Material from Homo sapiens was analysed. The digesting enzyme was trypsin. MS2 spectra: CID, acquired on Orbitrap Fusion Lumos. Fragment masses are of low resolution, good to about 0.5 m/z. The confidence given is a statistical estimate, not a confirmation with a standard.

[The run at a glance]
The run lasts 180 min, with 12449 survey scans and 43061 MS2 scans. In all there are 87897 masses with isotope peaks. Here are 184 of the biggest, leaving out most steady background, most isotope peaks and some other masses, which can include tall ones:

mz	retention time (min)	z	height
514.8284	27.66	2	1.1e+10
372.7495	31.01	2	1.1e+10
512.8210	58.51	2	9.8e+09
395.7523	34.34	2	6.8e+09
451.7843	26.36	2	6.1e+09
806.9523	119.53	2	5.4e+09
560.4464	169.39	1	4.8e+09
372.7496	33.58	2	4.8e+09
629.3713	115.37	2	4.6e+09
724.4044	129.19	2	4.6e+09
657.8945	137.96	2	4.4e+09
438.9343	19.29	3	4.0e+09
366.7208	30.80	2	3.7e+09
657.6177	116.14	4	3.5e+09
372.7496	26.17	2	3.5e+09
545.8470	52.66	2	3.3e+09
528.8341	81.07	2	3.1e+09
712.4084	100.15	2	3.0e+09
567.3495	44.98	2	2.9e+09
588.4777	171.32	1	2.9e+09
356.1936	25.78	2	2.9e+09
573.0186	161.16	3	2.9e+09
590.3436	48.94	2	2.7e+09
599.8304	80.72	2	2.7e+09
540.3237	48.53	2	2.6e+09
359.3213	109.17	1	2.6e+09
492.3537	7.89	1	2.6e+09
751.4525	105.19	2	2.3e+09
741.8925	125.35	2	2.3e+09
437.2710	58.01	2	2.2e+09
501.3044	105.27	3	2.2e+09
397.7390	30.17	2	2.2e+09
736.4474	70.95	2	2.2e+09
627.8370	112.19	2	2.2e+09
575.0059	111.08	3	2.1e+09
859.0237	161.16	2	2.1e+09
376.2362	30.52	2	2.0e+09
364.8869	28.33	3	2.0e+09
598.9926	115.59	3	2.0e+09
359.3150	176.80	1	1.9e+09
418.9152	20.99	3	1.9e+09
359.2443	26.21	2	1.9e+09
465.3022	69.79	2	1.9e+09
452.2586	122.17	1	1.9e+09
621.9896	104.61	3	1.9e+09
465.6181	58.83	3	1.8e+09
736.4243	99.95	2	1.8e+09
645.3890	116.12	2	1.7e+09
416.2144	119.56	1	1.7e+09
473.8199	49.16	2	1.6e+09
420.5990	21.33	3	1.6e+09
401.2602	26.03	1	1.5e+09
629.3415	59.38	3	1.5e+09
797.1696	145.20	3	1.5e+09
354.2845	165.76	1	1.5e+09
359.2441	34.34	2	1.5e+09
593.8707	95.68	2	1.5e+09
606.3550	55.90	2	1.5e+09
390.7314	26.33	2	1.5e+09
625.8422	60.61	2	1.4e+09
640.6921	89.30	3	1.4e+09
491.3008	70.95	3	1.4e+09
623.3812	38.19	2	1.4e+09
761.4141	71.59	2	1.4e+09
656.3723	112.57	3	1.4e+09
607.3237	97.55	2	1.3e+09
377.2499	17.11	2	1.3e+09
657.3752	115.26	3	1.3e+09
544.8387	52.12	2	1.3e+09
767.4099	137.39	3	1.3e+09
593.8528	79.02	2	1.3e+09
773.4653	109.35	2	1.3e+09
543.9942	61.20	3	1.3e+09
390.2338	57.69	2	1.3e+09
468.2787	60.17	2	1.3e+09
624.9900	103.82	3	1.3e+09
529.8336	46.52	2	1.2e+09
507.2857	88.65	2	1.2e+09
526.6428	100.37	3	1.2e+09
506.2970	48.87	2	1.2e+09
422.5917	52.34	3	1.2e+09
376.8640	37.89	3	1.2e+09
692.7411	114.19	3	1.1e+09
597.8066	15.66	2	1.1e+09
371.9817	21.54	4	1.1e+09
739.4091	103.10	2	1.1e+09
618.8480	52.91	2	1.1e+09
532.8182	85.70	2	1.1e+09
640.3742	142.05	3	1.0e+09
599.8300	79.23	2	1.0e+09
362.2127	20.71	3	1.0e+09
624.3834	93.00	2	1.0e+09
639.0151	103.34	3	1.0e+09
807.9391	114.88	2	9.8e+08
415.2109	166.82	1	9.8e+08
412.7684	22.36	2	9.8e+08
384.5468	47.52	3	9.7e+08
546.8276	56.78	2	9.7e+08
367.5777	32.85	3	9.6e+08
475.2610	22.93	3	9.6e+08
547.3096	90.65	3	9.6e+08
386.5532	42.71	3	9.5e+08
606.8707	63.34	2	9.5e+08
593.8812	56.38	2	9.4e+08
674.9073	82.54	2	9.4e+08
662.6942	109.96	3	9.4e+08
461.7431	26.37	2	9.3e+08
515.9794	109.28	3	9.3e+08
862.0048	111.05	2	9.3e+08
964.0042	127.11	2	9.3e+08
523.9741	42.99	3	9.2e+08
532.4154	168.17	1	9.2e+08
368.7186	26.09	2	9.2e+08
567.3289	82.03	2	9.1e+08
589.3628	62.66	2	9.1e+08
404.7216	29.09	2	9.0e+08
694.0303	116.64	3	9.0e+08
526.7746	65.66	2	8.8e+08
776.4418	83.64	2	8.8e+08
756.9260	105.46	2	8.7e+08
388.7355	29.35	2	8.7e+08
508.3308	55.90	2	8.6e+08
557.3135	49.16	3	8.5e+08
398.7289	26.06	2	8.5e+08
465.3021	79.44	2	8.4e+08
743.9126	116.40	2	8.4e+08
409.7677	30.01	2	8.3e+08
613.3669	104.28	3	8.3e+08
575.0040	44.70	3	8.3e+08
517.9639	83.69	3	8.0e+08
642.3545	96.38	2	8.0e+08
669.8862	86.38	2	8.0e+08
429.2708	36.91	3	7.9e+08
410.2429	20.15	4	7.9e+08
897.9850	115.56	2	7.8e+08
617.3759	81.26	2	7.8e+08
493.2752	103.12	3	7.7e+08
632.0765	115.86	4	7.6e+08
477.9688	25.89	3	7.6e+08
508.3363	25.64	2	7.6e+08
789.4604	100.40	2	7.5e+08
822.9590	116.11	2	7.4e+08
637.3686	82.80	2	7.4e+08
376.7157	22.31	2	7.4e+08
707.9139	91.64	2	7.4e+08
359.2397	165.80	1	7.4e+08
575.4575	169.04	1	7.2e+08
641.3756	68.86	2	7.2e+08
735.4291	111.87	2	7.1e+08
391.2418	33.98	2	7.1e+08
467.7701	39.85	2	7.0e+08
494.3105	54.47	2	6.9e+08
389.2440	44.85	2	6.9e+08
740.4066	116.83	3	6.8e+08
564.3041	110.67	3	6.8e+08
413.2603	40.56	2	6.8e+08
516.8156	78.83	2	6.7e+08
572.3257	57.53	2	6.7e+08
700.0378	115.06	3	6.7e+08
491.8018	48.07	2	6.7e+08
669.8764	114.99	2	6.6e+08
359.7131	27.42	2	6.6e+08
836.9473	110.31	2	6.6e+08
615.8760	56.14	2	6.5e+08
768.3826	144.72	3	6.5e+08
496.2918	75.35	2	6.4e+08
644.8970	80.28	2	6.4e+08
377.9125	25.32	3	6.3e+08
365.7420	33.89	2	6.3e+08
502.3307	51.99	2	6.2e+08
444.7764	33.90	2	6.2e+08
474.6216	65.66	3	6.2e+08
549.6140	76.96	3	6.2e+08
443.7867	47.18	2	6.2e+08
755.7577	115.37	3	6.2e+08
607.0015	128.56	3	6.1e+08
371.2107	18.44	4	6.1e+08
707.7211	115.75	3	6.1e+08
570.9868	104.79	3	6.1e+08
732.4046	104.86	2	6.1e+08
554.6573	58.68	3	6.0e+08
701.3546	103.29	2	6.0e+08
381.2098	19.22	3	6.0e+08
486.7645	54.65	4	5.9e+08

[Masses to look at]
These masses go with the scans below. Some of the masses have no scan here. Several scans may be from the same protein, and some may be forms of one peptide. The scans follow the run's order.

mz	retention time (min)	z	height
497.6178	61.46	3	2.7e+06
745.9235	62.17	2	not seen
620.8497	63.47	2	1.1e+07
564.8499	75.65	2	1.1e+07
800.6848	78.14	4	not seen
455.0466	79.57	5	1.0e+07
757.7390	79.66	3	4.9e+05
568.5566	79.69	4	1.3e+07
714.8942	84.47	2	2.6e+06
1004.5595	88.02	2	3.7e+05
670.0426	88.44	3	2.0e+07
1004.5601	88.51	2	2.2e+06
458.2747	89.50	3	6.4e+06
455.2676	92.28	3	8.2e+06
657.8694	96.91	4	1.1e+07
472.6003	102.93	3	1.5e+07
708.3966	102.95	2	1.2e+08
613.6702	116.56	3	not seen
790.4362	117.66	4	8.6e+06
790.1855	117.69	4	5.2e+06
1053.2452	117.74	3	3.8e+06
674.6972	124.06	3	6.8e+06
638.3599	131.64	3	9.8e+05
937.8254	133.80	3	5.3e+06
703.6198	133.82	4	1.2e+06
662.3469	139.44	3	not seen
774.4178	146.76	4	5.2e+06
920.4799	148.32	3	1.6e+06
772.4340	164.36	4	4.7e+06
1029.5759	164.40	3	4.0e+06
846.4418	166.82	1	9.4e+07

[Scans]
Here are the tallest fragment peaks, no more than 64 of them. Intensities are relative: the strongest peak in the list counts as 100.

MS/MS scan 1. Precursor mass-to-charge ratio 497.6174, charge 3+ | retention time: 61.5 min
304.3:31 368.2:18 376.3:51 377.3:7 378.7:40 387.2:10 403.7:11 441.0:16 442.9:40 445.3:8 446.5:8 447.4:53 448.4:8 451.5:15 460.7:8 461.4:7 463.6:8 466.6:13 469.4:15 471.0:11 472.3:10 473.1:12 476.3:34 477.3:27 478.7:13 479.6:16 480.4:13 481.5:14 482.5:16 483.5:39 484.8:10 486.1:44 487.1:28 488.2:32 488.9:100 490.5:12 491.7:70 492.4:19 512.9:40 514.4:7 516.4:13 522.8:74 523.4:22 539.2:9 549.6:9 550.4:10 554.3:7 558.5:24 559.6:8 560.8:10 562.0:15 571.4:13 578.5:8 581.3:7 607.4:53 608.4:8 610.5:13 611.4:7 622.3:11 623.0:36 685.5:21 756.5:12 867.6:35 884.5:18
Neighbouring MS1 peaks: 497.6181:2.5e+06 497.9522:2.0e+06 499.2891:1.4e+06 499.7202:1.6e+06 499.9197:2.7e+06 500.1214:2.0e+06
Sequence: (tmt)-ELVNAQC(cam)AK(tmt) (confidence 99%)
Fragment ions: 376.3 y1 | 447.4 y2 | 607.4 y3 | 304.3 y3(2+) | 368.2 y4(2+) | 403.7 y5(2+) | 460.7 y6(2+) | 472.3 b2 | 571.4 b3 | 685.5 b4 | 756.5 b5 | 378.7 b5(2+) | 884.5 b6 | 442.9 b6(2+) | 522.8 b7(2+) | 491.7 prec-H2O(3+) | 377.3 y1 isotope | 448.4 y2 isotope | 608.4 y3 isotope

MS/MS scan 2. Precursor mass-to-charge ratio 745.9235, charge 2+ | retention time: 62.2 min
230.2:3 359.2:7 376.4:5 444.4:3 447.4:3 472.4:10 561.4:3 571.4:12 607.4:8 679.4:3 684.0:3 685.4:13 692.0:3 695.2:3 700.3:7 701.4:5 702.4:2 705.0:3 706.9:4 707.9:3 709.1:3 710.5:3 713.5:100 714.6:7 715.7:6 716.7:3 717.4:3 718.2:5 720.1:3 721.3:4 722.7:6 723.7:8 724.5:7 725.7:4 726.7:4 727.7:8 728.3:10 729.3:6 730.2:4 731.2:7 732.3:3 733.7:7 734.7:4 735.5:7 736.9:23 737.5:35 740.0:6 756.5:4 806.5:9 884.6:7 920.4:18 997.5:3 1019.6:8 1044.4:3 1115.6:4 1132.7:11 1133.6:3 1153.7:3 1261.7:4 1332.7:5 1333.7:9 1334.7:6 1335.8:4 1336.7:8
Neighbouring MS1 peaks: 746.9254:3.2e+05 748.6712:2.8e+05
Same neutral mass as scan 1, at another charge. The peaks in common include scan 1's b2, b3, b4, b5, b6, y1, y2 and y3.
Sequence: (tmt)-ELVNAQC(cam)AK(tmt) (confidence 99%)
Fragment ions: 376.4 y1 | 447.4 y2 | 607.4 y3 | 735.5 y4 | 806.5 y5 | 920.4 y6 | 1019.6 y7 | 1132.7 y8 | 472.4 b2 | 571.4 b3 | 685.4 b4 | 756.5 b5 | 884.6 b6 | 1044.4 b7 | 444.4 a2 | 736.9 prec-H2O(2+) | 1133.6 y8 isotope

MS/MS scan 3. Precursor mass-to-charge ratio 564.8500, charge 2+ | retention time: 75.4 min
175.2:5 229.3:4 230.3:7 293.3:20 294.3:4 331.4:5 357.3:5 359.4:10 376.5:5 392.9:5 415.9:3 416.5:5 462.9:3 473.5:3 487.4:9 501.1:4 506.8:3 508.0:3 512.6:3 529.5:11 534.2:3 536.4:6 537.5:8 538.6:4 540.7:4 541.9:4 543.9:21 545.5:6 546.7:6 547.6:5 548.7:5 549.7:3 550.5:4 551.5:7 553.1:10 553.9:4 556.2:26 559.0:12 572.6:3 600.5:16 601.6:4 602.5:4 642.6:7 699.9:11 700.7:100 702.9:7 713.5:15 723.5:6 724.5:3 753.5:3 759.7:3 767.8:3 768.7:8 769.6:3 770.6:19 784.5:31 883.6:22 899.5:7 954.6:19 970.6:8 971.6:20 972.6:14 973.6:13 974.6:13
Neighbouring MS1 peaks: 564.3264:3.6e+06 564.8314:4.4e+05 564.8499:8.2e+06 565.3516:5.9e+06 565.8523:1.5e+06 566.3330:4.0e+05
Sequence: (tmt)-EQILAVAR (confidence 99%)
Fragment ions: 175.2 y1 | 529.5 y5 | 642.6 y6 | 770.6 y7 | 359.4 b1 | 487.4 b2 | 600.5 b3 | 713.5 b4 | 784.5 b5 | 883.6 b6 | 954.6 b7 | 229.3 y2-NH3 | 753.5 y7-NH3 | 331.4 a1 | 556.2 prec-H2O(2+) | 601.6 b3 isotope

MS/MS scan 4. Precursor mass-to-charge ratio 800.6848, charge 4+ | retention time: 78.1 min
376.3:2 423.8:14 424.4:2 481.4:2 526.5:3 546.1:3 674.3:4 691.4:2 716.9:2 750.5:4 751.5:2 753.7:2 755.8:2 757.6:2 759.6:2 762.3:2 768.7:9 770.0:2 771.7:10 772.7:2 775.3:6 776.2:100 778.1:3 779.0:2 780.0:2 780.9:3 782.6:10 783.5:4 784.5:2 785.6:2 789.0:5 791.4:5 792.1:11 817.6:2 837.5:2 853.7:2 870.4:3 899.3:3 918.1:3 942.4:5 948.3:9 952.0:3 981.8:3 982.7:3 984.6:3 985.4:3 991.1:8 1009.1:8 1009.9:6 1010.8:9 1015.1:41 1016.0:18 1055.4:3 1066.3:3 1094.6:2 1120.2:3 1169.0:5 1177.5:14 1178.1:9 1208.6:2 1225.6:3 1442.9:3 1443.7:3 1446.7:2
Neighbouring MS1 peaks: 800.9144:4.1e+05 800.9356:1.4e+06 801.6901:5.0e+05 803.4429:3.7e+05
Sequence: (tmt)-QFSSASSQQGQEEK(tmt)EEDLK(tmt)K(tmt) (confidence 99%)
Fragment ions: 376.3 y1 | 423.8 y3(2+) | 481.4 y4(2+) | 853.7 y8(2+) | 918.1 y9(2+) | 1010.8 y11(2+) | 948.3 y19(3+) | 750.5 b5 | 837.5 b6 | 991.1 b14(2+) | 1120.2 b16(2+) | 1177.5 b17(2+) | 782.6 y14-H2O(3+) | 751.5 b5 isotope

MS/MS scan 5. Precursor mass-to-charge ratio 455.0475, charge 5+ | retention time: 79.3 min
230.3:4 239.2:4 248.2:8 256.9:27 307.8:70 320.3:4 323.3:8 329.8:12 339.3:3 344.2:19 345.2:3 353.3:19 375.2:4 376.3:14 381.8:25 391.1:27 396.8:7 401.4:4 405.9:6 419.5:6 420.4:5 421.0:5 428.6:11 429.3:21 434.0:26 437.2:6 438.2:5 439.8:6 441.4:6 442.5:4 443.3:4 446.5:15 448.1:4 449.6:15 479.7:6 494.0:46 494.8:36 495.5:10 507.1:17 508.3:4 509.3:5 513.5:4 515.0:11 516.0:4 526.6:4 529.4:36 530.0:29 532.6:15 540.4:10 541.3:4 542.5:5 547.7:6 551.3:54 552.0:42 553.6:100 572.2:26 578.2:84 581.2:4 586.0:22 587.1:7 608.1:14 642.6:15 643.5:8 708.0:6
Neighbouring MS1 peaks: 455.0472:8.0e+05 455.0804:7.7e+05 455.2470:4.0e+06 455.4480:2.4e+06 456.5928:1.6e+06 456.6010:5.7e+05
Sequence: (tmt)-NPVHN(deam)GHALLMQDTHK(tmt) (confidence 95%)
Fragment ions: 376.3 y1 | 513.5 y2 | 307.8 y3(2+) | 551.3 y7(2+) | 608.1 y8(2+) | 532.6 y12(3+) | 578.2 y13(3+) | 344.2 b1 | 540.4 b3 | 529.4 b8(2+) | 353.3 b8(3+) | 586.0 b9(2+) | 391.1 b9(3+) | 642.6 b10(2+) | 515.0 b12(3+) | 553.6 b13(3+) | 429.3 y5(2+) or y9(3+) | 494.0 b7(2+) or y11(3+) | 541.3 b3 isotope

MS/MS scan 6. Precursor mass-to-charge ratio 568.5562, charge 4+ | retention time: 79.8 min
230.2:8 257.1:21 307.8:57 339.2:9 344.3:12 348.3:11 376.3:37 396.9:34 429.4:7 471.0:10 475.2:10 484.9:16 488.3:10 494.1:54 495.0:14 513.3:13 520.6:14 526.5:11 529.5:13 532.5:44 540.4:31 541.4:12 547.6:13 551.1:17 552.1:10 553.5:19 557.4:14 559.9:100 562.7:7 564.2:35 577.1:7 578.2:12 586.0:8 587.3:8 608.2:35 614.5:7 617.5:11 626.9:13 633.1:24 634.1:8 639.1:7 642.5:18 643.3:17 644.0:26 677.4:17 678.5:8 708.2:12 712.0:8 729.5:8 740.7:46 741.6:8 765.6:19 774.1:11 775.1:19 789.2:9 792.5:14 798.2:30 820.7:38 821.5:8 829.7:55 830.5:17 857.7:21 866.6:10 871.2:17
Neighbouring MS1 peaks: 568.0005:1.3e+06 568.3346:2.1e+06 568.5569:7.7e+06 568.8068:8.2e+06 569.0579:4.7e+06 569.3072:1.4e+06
Same neutral mass as scan 5, at another charge. The peaks in common include scan 5's b9(2+), b10(2+), y1, y2, y3(2+), y8(2+), y12(3+) and y13(3+).
Sequence: (tmt)-NPVHN(deam)GHALLMQDTHK(tmt) (confidence 98%)
Fragment ions: 376.3 y1 | 513.3 y2 | 614.5 y3 | 307.8 y3(2+) | 729.5 y4 | 608.2 y8(2+) | 712.0 y10(2+) | 475.2 y10(3+) | 740.7 y11(2+) | 798.2 y12(2+) | 532.5 y12(3+) | 866.6 y13(2+) | 578.2 y13(3+) | 344.3 b1 | 540.4 b3 | 677.4 b4 | 339.2 b4(2+) | 792.5 b5 | 396.9 b5(2+) | 529.5 b8(2+) | 586.0 b9(2+) | 642.5 b10(2+) | 708.2 b11(2+) | 829.7 b13(2+) | 577.1 b9-H2O(2+) | 871.2 b14-H2O(2+) | 494.1 y11(3+) or b7(2+) | 857.7 y5 or y13-H2O(2+) | 564.2 prec-H2O(4+) | 541.4 b3 isotope | 678.5 b4 isotope

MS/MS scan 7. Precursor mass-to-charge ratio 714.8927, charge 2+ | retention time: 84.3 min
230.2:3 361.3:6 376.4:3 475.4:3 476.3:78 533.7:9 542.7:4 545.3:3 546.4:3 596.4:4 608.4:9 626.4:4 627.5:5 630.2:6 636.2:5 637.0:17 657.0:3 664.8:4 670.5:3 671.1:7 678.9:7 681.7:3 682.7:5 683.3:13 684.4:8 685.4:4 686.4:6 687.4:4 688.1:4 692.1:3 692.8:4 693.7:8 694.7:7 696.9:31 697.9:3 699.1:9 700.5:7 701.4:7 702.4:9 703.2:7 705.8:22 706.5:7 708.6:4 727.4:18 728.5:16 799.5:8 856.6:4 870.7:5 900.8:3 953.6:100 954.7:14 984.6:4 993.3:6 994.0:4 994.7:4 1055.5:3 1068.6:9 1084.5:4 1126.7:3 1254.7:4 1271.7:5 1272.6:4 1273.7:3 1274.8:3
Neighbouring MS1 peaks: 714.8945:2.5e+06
Sequence: (tmt)-MDPLIGQAAQR (confidence 99%)
Fragment ions: 953.6 y9 | 1068.6 y10 | 361.3 b1 | 476.3 b2 | 686.4 b4 | 799.5 b5 | 984.6 b7 | 1055.5 b8 | 1126.7 b9 | 1254.7 b10 | 545.3 a3 | 705.8 prec-H2O(2+) | 954.7 y9 isotope

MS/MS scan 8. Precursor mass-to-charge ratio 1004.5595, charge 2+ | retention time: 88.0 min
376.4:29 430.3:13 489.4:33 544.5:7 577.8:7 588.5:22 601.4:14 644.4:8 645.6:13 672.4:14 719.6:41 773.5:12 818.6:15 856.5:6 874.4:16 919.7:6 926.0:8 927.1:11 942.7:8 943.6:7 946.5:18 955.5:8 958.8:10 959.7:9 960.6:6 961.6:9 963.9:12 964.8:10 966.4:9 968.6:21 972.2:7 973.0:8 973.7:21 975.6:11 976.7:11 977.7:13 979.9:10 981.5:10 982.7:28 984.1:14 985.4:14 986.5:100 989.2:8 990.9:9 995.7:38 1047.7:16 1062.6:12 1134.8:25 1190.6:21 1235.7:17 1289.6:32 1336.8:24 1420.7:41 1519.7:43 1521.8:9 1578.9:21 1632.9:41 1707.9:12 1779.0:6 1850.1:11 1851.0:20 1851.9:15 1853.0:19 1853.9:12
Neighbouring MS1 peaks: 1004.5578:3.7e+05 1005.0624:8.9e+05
Sequence: (tmt)-AEGGGATTSTQVMVIK(tmt) (confidence 99%)
Fragment ions: 376.4 y1 | 489.4 y2 | 588.5 y3 | 719.6 y4 | 818.6 y5 | 1047.7 y7 | 1134.8 y8 | 1235.7 y9 | 1336.8 y10 | 1521.8 y13 | 1578.9 y14 | 1707.9 y15 | 430.3 b2 | 544.5 b4 | 601.4 b5 | 672.4 b6 | 773.5 b7 | 874.4 b8 | 961.6 b9 | 1062.6 b10 | 1190.6 b11 | 1289.6 b12 | 1420.7 b13 | 1519.7 b14 | 1632.9 b15 | 856.5 b8-H2O | 644.4 a6 | 995.7 prec-H2O(2+)

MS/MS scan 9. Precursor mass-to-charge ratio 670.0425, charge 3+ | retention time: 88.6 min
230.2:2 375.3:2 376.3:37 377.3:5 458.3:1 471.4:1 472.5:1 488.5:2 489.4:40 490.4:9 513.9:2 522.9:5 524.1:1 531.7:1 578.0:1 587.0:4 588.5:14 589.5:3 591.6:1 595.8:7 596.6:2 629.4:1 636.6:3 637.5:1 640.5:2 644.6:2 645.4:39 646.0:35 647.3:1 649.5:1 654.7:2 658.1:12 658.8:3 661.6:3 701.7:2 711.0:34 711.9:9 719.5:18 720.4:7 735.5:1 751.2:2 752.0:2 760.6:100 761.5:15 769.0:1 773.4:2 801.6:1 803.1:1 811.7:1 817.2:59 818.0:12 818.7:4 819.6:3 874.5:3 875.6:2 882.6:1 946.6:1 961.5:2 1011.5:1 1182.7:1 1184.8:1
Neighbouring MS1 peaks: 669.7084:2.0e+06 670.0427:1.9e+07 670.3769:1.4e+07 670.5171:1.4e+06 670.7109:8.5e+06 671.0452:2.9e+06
Same neutral mass as scan 8, in a different charge state. Recurring here: that scan's b8, b9, y1, y2, y3 and y4.
Sequence: (tmt)-AEGGGATTSTQVMVIK(tmt) (confidence 99%)
Fragment ions: 376.3 y1 | 489.4 y2 | 588.5 y3 | 719.5 y4 | 874.5 b8 | 961.5 b9 | 595.8 b11(2+) | 645.4 b12(2+) | 711.0 b13(2+) | 760.6 b14(2+) | 817.2 b15(2+) | 522.9 b10-H2O(2+) | 587.0 b11-H2O(2+) | 636.6 b12-H2O(2+) | 377.3 y1 isotope | 490.4 y2 isotope | 589.5 y3 isotope | 720.4 y4 isotope | 875.6 b8 isotope

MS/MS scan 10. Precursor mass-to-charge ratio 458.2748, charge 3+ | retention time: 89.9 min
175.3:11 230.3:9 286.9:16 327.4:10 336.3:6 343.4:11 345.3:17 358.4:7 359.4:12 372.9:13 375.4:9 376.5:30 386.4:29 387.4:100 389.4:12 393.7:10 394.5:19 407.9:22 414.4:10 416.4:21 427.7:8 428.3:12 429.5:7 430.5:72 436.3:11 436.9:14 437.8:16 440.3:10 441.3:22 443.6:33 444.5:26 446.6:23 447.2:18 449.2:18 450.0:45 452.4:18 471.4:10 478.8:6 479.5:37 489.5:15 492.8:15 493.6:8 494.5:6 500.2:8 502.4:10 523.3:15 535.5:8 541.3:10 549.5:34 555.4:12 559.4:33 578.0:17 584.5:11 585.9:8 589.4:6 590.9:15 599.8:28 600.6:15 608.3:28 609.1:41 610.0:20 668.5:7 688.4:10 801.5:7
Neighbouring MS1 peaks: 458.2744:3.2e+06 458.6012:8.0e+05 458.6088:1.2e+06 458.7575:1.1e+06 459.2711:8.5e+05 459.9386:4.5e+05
Sequence: (tmt)-ADRIEGILTR (confidence 99%)
Fragment ions: 389.4 y3 | 502.4 y4 | 559.4 y5 | 688.4 y6 | 801.5 y7 | 479.5 y8(2+) | 358.4 y9(3+) | 416.4 b2 | 286.9 b3(2+) | 343.4 b4(2+) | 407.9 b5(2+) | 436.3 b6(2+) | 492.8 b7(2+) | 549.5 b8(2+) | 599.8 b9(2+) | 668.5 b4-NH3 | 452.4 prec-H2O(3+)

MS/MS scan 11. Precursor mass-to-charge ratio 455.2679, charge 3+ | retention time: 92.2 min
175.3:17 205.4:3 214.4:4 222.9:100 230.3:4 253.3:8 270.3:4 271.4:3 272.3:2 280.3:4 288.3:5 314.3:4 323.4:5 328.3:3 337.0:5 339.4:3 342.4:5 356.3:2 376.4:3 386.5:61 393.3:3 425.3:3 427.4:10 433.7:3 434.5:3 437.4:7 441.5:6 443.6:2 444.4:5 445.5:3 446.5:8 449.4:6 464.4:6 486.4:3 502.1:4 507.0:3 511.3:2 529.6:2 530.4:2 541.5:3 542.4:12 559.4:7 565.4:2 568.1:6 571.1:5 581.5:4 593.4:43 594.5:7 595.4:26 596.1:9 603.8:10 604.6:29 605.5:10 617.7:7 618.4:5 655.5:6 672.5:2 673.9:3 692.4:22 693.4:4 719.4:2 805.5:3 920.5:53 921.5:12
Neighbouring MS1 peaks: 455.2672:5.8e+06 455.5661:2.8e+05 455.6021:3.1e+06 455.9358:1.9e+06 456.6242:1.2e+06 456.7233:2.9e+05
Sequence: (tmt)-YAEVLDLRR (confidence 99%)
Fragment ions: 175.3 y1 | 444.4 y3 | 222.9 y3(2+) | 559.4 y4 | 280.3 y4(2+) | 672.5 y5 | 337.0 y5(2+) | 386.5 y6(2+) | 486.4 y8(2+) | 393.3 b1 | 464.4 b2 | 593.4 b3 | 692.4 b4 | 805.5 b5 | 920.5 b6 | 595.4 b8(2+) | 427.4 y3-NH3 | 542.4 y4-NH3 | 446.5 b2-H2O | 565.4 a3 | 594.5 b3 isotope | 693.4 b4 isotope | 921.5 b6 isotope

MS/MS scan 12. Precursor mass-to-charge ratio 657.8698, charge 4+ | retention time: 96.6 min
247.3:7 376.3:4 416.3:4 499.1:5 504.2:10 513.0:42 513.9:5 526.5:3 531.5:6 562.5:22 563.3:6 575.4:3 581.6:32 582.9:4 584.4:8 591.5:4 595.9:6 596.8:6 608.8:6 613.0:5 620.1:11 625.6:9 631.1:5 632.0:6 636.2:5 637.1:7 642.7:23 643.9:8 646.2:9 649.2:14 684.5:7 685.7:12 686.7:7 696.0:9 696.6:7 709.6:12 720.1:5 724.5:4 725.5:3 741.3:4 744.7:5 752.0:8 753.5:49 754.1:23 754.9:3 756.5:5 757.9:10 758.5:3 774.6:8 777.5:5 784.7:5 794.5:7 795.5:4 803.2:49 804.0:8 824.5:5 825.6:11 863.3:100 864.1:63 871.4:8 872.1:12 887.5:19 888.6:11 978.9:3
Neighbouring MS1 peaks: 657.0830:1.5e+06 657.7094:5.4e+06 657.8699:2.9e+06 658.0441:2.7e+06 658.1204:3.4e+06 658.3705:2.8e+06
Sequence: (tmt)-QPAFTIHVDEAEK(tmt)EAQK(tmt) (confidence 99%)
Fragment ions: 376.3 y1 | 504.2 y2 | 575.4 y3 | 696.0 y8(2+) | 753.5 y9(2+) | 803.2 y10(2+) | 871.4 y11(2+) | 581.6 y11(3+) | 757.9 y16(3+) | 526.5 b3 | 774.6 b5 | 887.5 b6 | 513.0 b7(2+) | 562.5 b8(2+) | 620.1 b9(2+) | 684.5 b10(2+) | 642.7 b13(3+) | 685.7 b14(3+) | 756.5 b5-H2O | 752.0 b16(3+) or y16-H2O(3+) | 888.6 b6 isotope

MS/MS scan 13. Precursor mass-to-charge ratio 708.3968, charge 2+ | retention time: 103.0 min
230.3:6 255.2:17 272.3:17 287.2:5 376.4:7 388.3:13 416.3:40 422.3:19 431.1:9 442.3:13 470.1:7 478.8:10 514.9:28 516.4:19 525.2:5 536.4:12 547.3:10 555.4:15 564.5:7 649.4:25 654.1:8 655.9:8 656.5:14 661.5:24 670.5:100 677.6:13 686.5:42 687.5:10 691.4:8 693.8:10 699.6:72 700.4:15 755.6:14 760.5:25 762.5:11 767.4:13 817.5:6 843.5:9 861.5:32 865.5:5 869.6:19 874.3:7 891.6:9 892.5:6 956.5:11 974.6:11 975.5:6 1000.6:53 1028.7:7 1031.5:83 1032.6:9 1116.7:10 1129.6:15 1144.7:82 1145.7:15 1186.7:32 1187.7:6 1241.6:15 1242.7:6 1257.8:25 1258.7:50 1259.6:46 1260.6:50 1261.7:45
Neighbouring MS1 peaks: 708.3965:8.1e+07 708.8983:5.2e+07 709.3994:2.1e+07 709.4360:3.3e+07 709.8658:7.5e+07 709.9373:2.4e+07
Sequence: (tmt)-GEMNVTLGIPR (confidence 99%)
Fragment ions: 272.3 y2 | 442.3 y4 | 555.4 y5 | 656.5 y6 | 755.6 y7 | 869.6 y8 | 1000.6 y9 | 1129.6 y10 | 287.2 b1 | 416.3 b2 | 547.3 b3 | 661.5 b4 | 760.5 b5 | 861.5 b6 | 974.6 b7 | 1031.5 b8 | 1144.7 b9 | 1241.6 b10 | 255.2 y2-NH3 | 843.5 b6-H2O | 956.5 b7-H2O | 388.3 a2 | 699.6 prec-H2O(2+) | 975.5 b7 isotope | 1032.6 b8 isotope | 1145.7 b9 isotope | 1242.7 b10 isotope

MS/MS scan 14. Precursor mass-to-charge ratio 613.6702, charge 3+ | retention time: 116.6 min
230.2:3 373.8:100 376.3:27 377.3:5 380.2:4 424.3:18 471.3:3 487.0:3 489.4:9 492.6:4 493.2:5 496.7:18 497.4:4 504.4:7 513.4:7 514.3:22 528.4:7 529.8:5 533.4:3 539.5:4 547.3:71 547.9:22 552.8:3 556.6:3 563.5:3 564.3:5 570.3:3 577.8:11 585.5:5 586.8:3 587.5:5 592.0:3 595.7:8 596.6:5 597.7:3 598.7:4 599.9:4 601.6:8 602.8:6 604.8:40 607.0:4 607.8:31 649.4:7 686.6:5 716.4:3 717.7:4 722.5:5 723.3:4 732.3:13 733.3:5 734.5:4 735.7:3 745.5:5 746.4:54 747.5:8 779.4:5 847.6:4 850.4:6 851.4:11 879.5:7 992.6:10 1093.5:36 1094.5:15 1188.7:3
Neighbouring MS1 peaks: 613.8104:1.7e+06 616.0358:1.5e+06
Sequence: (tmt)-LDYEEITPC(cam)LK(tmt) (confidence 95%)
Fragment ions: 376.3 y1 | 489.4 y2 | 649.4 y3 | 746.4 y4 | 373.8 y4(2+) | 847.6 y5 | 424.3 y5(2+) | 879.5 b5 | 992.6 b6 | 496.7 b6(2+) | 1093.5 b7 | 547.3 b7(2+) | 595.7 b8(2+) | 471.3 y2-H2O | 732.3 b10(2+) or b4-H2O | 607.8 prec-H2O(3+) | 377.3 y1 isotope | 747.5 y4 isotope | 1094.5 b7 isotope

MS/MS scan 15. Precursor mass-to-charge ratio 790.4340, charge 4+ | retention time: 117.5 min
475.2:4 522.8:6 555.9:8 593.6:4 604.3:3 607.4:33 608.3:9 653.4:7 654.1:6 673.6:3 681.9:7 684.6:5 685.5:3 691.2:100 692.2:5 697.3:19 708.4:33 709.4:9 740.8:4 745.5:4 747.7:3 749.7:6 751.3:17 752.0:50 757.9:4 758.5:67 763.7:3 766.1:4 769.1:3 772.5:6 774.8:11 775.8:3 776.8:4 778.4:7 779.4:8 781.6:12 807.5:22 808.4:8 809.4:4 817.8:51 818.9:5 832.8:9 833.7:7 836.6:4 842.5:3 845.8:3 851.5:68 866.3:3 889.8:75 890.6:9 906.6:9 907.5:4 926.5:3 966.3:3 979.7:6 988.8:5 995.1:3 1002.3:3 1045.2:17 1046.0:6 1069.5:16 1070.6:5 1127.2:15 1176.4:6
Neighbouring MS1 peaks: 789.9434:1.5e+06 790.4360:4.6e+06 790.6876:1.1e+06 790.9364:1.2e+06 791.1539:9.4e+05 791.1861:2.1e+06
Sequence: (tmt)-RPPPAPAQPPEPEALPTIYVVTPTYAR picked at isotope +1 (confidence 40%); or (tmt)-R(cit)PPPAPAQPPEPEALPTIYVVTPTYAR (confidence 25%); or (tmt)-RPPPAPAQ(deam)PPEPEALPTIYVVTPTYAR (confidence 5%)
Fragment ions (top candidate): 607.4 y5 | 708.4 y6 | 807.5 y7 | 906.6 y8 | 1069.5 y9 | 691.2 y12(2+) | 832.8 b14(2+) | 889.8 b15(2+) | 988.8 b17(2+) | 1045.2 b18(2+) | 608.3 y5 isotope | 709.4 y6 isotope | 808.4 y7 isotope | 907.5 y8 isotope | 1070.6 y9 isotope

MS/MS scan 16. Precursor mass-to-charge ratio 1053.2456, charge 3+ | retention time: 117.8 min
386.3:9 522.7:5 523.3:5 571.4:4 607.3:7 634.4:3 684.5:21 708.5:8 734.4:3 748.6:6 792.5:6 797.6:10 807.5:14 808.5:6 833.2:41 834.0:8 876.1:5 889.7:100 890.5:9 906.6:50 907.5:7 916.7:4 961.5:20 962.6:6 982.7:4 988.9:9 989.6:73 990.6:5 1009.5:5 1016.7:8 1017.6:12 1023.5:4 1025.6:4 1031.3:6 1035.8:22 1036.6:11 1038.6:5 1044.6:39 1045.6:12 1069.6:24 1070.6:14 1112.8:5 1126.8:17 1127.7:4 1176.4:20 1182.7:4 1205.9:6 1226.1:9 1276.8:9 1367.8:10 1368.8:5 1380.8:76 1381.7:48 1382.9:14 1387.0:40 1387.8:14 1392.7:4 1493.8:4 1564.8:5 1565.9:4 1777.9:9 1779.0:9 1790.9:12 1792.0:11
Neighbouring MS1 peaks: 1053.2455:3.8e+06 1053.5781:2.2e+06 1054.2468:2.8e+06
Sequence: (tmt)-RPPPAPAQPPEPEALPTIYVVTPTYAR (confidence 99%)
Fragment ions: 607.3 y5 | 708.5 y6 | 807.5 y7 | 906.6 y8 | 1069.6 y9 | 1182.7 y10 | 1380.8 y12 | 1493.8 y13 | 1564.8 y14 | 1790.9 y16 | 1009.5 y18(2+) | 1205.9 y22(2+) | 1387.0 y26(2+) | 386.3 b1 | 748.6 b5 | 916.7 b7 | 1044.6 b8 | 522.7 b8(2+) | 571.4 b9(2+) | 1367.8 b11 | 684.5 b11(2+) | 797.6 b13(2+) | 833.2 b14(2+) | 1777.9 b15 | 889.7 b15(2+) | 988.9 b17(2+) | 1126.8 b19(2+) | 1176.4 b20(2+) | 1226.1 b21(2+) | 1016.7 a8 | 808.5 y7 isotope | 907.5 y8 isotope | 1045.6 b8 isotope | 1070.6 y9 isotope | 1368.8 b11 isotope | 1381.7 y12 isotope | 1565.9 y14 isotope | 1779.0 b15 isotope | 1792.0 y16 isotope

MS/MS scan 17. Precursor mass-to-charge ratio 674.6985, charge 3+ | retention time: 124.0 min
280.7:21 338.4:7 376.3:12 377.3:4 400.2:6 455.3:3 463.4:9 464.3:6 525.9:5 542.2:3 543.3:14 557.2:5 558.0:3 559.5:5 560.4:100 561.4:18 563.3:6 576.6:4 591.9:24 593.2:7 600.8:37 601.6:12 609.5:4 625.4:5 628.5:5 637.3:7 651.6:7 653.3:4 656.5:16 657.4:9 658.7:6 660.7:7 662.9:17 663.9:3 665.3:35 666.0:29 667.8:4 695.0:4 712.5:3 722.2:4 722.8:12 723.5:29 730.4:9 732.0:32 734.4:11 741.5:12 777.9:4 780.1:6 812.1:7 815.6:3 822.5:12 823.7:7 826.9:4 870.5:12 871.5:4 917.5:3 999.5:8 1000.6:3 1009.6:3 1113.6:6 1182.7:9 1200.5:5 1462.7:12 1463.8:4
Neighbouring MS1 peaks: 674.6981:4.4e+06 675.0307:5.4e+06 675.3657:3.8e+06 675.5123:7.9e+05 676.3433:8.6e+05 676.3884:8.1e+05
Sequence: (tmt)-LDGLLEENSFDPSK(tmt) (confidence 99%)
Fragment ions: 376.3 y1 | 463.4 y2 | 560.4 y3 | 280.7 y3(2+) | 822.5 y5 | 455.3 y6(2+) | 628.5 b4 | 741.5 b5 | 870.5 b6 | 999.5 b7 | 1113.6 b8 | 557.2 b8(2+) | 1200.5 b9 | 600.8 b9(2+) | 1462.7 b11 | 732.0 b11(2+) | 543.3 y3-NH3 | 723.5 b5-H2O | 1182.7 b9-H2O | 591.9 b9-H2O(2+) | 665.3 b10-H2O(2+) | 722.8 b11-H2O(2+) | 377.3 y1 isotope | 561.4 y3 isotope | 871.5 b6 isotope | 1000.6 b7 isotope | 1463.8 b11 isotope

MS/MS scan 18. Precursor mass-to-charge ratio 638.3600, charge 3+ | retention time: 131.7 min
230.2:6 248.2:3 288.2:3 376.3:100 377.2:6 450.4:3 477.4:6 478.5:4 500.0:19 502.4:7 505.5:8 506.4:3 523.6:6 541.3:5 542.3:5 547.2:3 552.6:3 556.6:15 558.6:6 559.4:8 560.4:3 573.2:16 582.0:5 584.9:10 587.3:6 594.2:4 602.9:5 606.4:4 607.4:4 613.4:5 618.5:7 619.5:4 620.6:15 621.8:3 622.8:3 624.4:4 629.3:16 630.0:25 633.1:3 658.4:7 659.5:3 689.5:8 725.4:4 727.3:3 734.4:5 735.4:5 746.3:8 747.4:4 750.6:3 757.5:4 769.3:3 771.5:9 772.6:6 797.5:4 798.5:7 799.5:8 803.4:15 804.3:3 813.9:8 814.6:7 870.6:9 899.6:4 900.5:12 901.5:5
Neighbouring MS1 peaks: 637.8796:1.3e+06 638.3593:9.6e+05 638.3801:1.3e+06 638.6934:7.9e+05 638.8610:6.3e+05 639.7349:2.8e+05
Sequence: unknown

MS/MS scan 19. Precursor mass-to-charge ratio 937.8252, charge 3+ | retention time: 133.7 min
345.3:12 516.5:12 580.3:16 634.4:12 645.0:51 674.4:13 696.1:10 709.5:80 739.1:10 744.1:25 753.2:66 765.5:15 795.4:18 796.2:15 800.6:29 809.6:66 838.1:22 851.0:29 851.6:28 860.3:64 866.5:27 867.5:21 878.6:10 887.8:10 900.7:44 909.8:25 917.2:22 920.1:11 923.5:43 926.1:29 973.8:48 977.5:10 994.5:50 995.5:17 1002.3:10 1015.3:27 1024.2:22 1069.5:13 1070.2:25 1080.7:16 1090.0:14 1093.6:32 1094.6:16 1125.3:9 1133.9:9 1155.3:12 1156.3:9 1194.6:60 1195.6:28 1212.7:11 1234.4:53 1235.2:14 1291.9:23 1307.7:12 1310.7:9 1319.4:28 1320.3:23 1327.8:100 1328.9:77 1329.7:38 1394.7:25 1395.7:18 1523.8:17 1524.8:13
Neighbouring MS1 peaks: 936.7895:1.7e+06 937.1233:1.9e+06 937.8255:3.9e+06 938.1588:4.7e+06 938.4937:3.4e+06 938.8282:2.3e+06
Sequence: (tmt)-DSLEK(tmt)QEESITVQTMMNTLR (confidence 99%)
Fragment ions: 634.4 y5 | 765.5 y6 | 866.5 y7 | 994.5 y8 | 1093.6 y9 | 1194.6 y10 | 1307.7 y11 | 1394.7 y12 | 1523.8 y13 | 1069.5 y16(2+) | 1234.4 y19(2+) | 345.3 b1 | 674.4 b4 | 516.5 b5(2+) | 580.3 b6(2+) | 645.0 b7(2+) | 709.5 b8(2+) | 753.2 b9(2+) | 809.6 b10(2+) | 860.3 b11(2+) | 909.8 b12(2+) | 973.8 b13(2+) | 1024.2 b14(2+) | 1090.0 b15(2+) | 1155.3 b16(2+) | 1319.4 b19(2+) | 977.5 y8-NH3 | 1125.3 y17-H2O(2+) | 800.6 b10-H2O(2+) | 851.0 b11-H2O(2+) | 900.7 b12-H2O(2+) | 1015.3 b14-H2O(2+) | 1080.7 b15-H2O(2+) | 995.5 y8 isotope | 1094.6 y9 isotope | 1195.6 y10 isotope | 1395.7 y12 isotope | 1524.8 y13 isotope

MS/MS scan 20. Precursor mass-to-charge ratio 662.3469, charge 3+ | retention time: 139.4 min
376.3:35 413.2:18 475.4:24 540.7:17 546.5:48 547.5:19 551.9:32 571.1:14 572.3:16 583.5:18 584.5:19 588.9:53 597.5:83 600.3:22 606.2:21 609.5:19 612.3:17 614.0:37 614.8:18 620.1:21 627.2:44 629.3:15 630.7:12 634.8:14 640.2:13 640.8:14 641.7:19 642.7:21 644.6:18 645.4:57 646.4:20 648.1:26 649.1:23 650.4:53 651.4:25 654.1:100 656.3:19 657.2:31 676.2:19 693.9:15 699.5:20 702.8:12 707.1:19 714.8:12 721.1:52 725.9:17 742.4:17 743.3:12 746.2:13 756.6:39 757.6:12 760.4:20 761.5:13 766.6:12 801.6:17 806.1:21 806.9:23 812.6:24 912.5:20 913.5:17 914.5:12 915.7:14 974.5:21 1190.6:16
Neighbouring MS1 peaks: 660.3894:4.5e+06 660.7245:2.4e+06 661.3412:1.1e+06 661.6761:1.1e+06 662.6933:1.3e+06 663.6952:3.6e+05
Sequence: not identified

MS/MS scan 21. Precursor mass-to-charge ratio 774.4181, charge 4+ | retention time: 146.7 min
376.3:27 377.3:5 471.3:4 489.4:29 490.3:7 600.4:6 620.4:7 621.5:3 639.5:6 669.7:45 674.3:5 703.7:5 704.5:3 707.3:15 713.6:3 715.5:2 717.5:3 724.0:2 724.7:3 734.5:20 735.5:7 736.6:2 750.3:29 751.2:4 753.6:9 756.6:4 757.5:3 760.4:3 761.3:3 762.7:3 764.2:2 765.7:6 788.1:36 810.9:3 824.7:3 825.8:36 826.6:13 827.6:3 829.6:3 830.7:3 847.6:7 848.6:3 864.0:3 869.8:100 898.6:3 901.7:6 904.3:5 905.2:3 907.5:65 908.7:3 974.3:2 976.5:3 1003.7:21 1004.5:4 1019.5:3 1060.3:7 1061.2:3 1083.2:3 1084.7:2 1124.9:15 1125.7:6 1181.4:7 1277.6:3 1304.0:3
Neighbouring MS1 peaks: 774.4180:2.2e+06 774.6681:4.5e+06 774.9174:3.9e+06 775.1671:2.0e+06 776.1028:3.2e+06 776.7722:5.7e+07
Sequence: (tmt)-VMDVTEDEEEEIK(tmt)LEINMLK(tmt) (confidence 99%)
Fragment ions: 376.3 y1 | 489.4 y2 | 620.4 y3 | 734.5 y4 | 847.6 y5 | 976.5 y6 | 724.0 y8(2+) | 674.3 b4 | 1019.5 b7 | 1277.6 b9 | 1003.7 b13(2+) | 1124.9 b15(2+) | 717.5 y4-NH3 | 829.6 y5-H2O | 377.3 y1 isotope | 490.3 y2 isotope | 621.5 y3 isotope | 735.5 y4 isotope | 848.6 y5 isotope

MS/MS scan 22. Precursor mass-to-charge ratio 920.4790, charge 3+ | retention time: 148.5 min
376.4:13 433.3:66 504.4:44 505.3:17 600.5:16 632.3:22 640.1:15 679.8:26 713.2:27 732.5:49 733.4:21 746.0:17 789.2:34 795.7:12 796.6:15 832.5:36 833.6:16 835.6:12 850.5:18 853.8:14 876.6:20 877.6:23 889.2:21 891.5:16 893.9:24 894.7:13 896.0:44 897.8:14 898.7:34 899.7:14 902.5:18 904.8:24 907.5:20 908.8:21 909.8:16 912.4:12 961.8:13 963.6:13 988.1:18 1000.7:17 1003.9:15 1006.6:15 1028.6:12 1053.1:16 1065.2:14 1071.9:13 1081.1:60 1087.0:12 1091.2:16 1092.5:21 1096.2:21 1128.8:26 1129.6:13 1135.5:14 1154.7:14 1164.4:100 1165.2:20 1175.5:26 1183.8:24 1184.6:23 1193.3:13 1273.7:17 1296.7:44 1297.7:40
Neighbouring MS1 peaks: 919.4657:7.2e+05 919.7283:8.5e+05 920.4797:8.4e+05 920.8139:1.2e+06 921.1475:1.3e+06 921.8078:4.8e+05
Sequence: VQQMIGQIDGLISQLEMDQQAGK(tmt) (confidence 99%)
Fragment ions: 376.4 y1 | 433.3 y2 | 504.4 y3 | 632.3 y4 | 1006.6 y7 | 1135.5 y8 | 732.5 y11(2+) | 789.2 y12(2+) | 988.1 y16(2+) | 1081.1 y18(2+) | 600.5 b5 | 898.7 b8 | 1296.7 b12 | 877.6 b16(2+) | 1000.7 b18(2+) | 1164.4 b21(2+) | 1183.8 b11 or b22-H2O(2+) | 505.3 y3 isotope | 899.7 b8 isotope | 1297.7 b12 isotope

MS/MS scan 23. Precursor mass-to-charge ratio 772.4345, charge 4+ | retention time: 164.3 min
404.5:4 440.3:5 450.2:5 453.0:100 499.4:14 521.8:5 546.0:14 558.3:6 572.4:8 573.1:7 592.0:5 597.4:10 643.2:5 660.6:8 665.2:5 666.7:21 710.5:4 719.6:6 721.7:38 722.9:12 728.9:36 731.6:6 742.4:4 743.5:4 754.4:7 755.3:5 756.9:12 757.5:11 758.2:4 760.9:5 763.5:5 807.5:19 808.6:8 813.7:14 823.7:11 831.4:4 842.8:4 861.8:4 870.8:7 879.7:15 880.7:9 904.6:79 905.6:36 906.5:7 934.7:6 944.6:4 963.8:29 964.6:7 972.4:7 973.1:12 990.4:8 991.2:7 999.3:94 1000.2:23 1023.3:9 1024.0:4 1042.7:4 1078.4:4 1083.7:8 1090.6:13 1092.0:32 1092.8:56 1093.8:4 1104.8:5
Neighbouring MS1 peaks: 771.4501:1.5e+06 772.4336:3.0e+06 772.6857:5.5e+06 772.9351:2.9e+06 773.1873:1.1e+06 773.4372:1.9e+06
Sequence: (tmt)-AVVPLGLYTGQLALNWAWPPIFFGAR (confidence 90%)
Fragment ions: 597.4 y5 | 710.5 y6 | 807.5 y7 | 904.6 y8 | 453.0 y8(2+) | 1090.6 y9 | 546.0 y9(2+) | 823.7 y14(2+) | 1023.3 y18(2+) | 1104.8 y19(2+) | 499.4 b3 | 879.7 b7 | 1042.7 b8 | 756.9 b13(2+) | 813.7 b14(2+) | 963.8 b16(2+) | 999.3 b17(2+) | 1092.0 b18(2+) | 990.4 b17-H2O(2+) | 808.6 y7 isotope | 880.7 b7 isotope | 905.6 y8 isotope

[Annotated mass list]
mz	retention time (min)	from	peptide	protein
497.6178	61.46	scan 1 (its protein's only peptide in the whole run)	(tmt)-ELVNAQC(cam)AK(tmt)	MED31 (rests on one peptide)
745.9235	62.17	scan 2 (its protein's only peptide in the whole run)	(tmt)-ELVNAQC(cam)AK(tmt)	MED31 (rests on one peptide)
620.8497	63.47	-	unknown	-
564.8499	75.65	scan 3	(tmt)-EQILAVAR	AP5S1
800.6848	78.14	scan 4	(tmt)-QFSSASSQQGQEEK(tmt)EEDLK(tmt)K(tmt)	EIF2B3
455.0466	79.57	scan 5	(tmt)-NPVHN(deam)GHALLMQDTHK(tmt)	PAPSS1
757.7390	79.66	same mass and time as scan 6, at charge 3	(tmt)-NPVHN(deam)GHALLMQDTHK(tmt)	PAPSS1
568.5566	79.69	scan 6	(tmt)-NPVHN(deam)GHALLMQDTHK(tmt)	PAPSS1
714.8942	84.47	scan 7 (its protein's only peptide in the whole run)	(tmt)-MDPLIGQAAQR	BTG1 (rests on one peptide)
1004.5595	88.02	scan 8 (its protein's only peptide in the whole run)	(tmt)-AEGGGATTSTQVMVIK(tmt)	MECP2 (rests on one peptide)
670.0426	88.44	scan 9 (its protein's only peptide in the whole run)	(tmt)-AEGGGATTSTQVMVIK(tmt)	MECP2 (rests on one peptide)
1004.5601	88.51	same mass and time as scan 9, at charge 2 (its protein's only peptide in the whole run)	(tmt)-AEGGGATTSTQVMVIK(tmt)	MECP2 (rests on one peptide)
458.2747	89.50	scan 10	(tmt)-ADRIEGILTR	AP5S1
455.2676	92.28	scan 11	(tmt)-YAEVLDLRR	POLR1A
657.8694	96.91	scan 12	(tmt)-QPAFTIHVDEAEK(tmt)EAQK(tmt)	CCNA2
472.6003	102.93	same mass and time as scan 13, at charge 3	(tmt)-GEMNVTLGIPR	POLR1A
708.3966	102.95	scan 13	(tmt)-GEMNVTLGIPR	POLR1A
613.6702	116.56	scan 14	(tmt)-LDYEEITPC(cam)LK(tmt)	TBC1D1
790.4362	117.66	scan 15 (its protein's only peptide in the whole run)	(tmt)-RPPPAPAQPPEPEALPTIYVVTPTYAR picked at isotope +1 (only a guess)	B3GAT3, if the peptide is right (rests on one peptide)
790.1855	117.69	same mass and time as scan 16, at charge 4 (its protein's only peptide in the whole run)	(tmt)-RPPPAPAQPPEPEALPTIYVVTPTYAR	B3GAT3 (rests on one peptide)
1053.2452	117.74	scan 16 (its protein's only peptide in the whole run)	(tmt)-RPPPAPAQPPEPEALPTIYVVTPTYAR	B3GAT3 (rests on one peptide)
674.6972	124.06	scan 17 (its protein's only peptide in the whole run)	(tmt)-LDGLLEENSFDPSK(tmt)	ITGB3BP (rests on one peptide)
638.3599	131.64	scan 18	unknown	-
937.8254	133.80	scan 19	(tmt)-DSLEK(tmt)QEESITVQTMMNTLR	SCRN1
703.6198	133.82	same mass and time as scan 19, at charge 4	(tmt)-DSLEK(tmt)QEESITVQTMMNTLR	SCRN1
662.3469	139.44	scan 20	unknown	-
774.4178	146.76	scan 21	(tmt)-VMDVTEDEEEEIK(tmt)LEINMLK(tmt)	MAP4K4
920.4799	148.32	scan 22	VQQMIGQIDGLISQLEMDQQAGK(tmt)	LETM1
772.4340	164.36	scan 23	(tmt)-AVVPLGLYTGQLALNWAWPPIFFGAR	TSPO
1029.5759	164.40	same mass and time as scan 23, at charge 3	(tmt)-AVVPLGLYTGQLALNWAWPPIFFGAR	TSPO
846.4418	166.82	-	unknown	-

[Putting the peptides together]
- Scans 3 and 10: 2 peptides of AP-5 complex subunit sigma-1 (AP5S1, Q9NUS5). These scans cover residues 52-59 and 163-172 of its 200 residues.
- Scans 11 and 13: 2 peptides of DNA-directed RNA polymerase I subunit RPA1 (POLR1A, O95602). These scans cover residues 1237-1247 and 1591-1599 of its 1720 residues.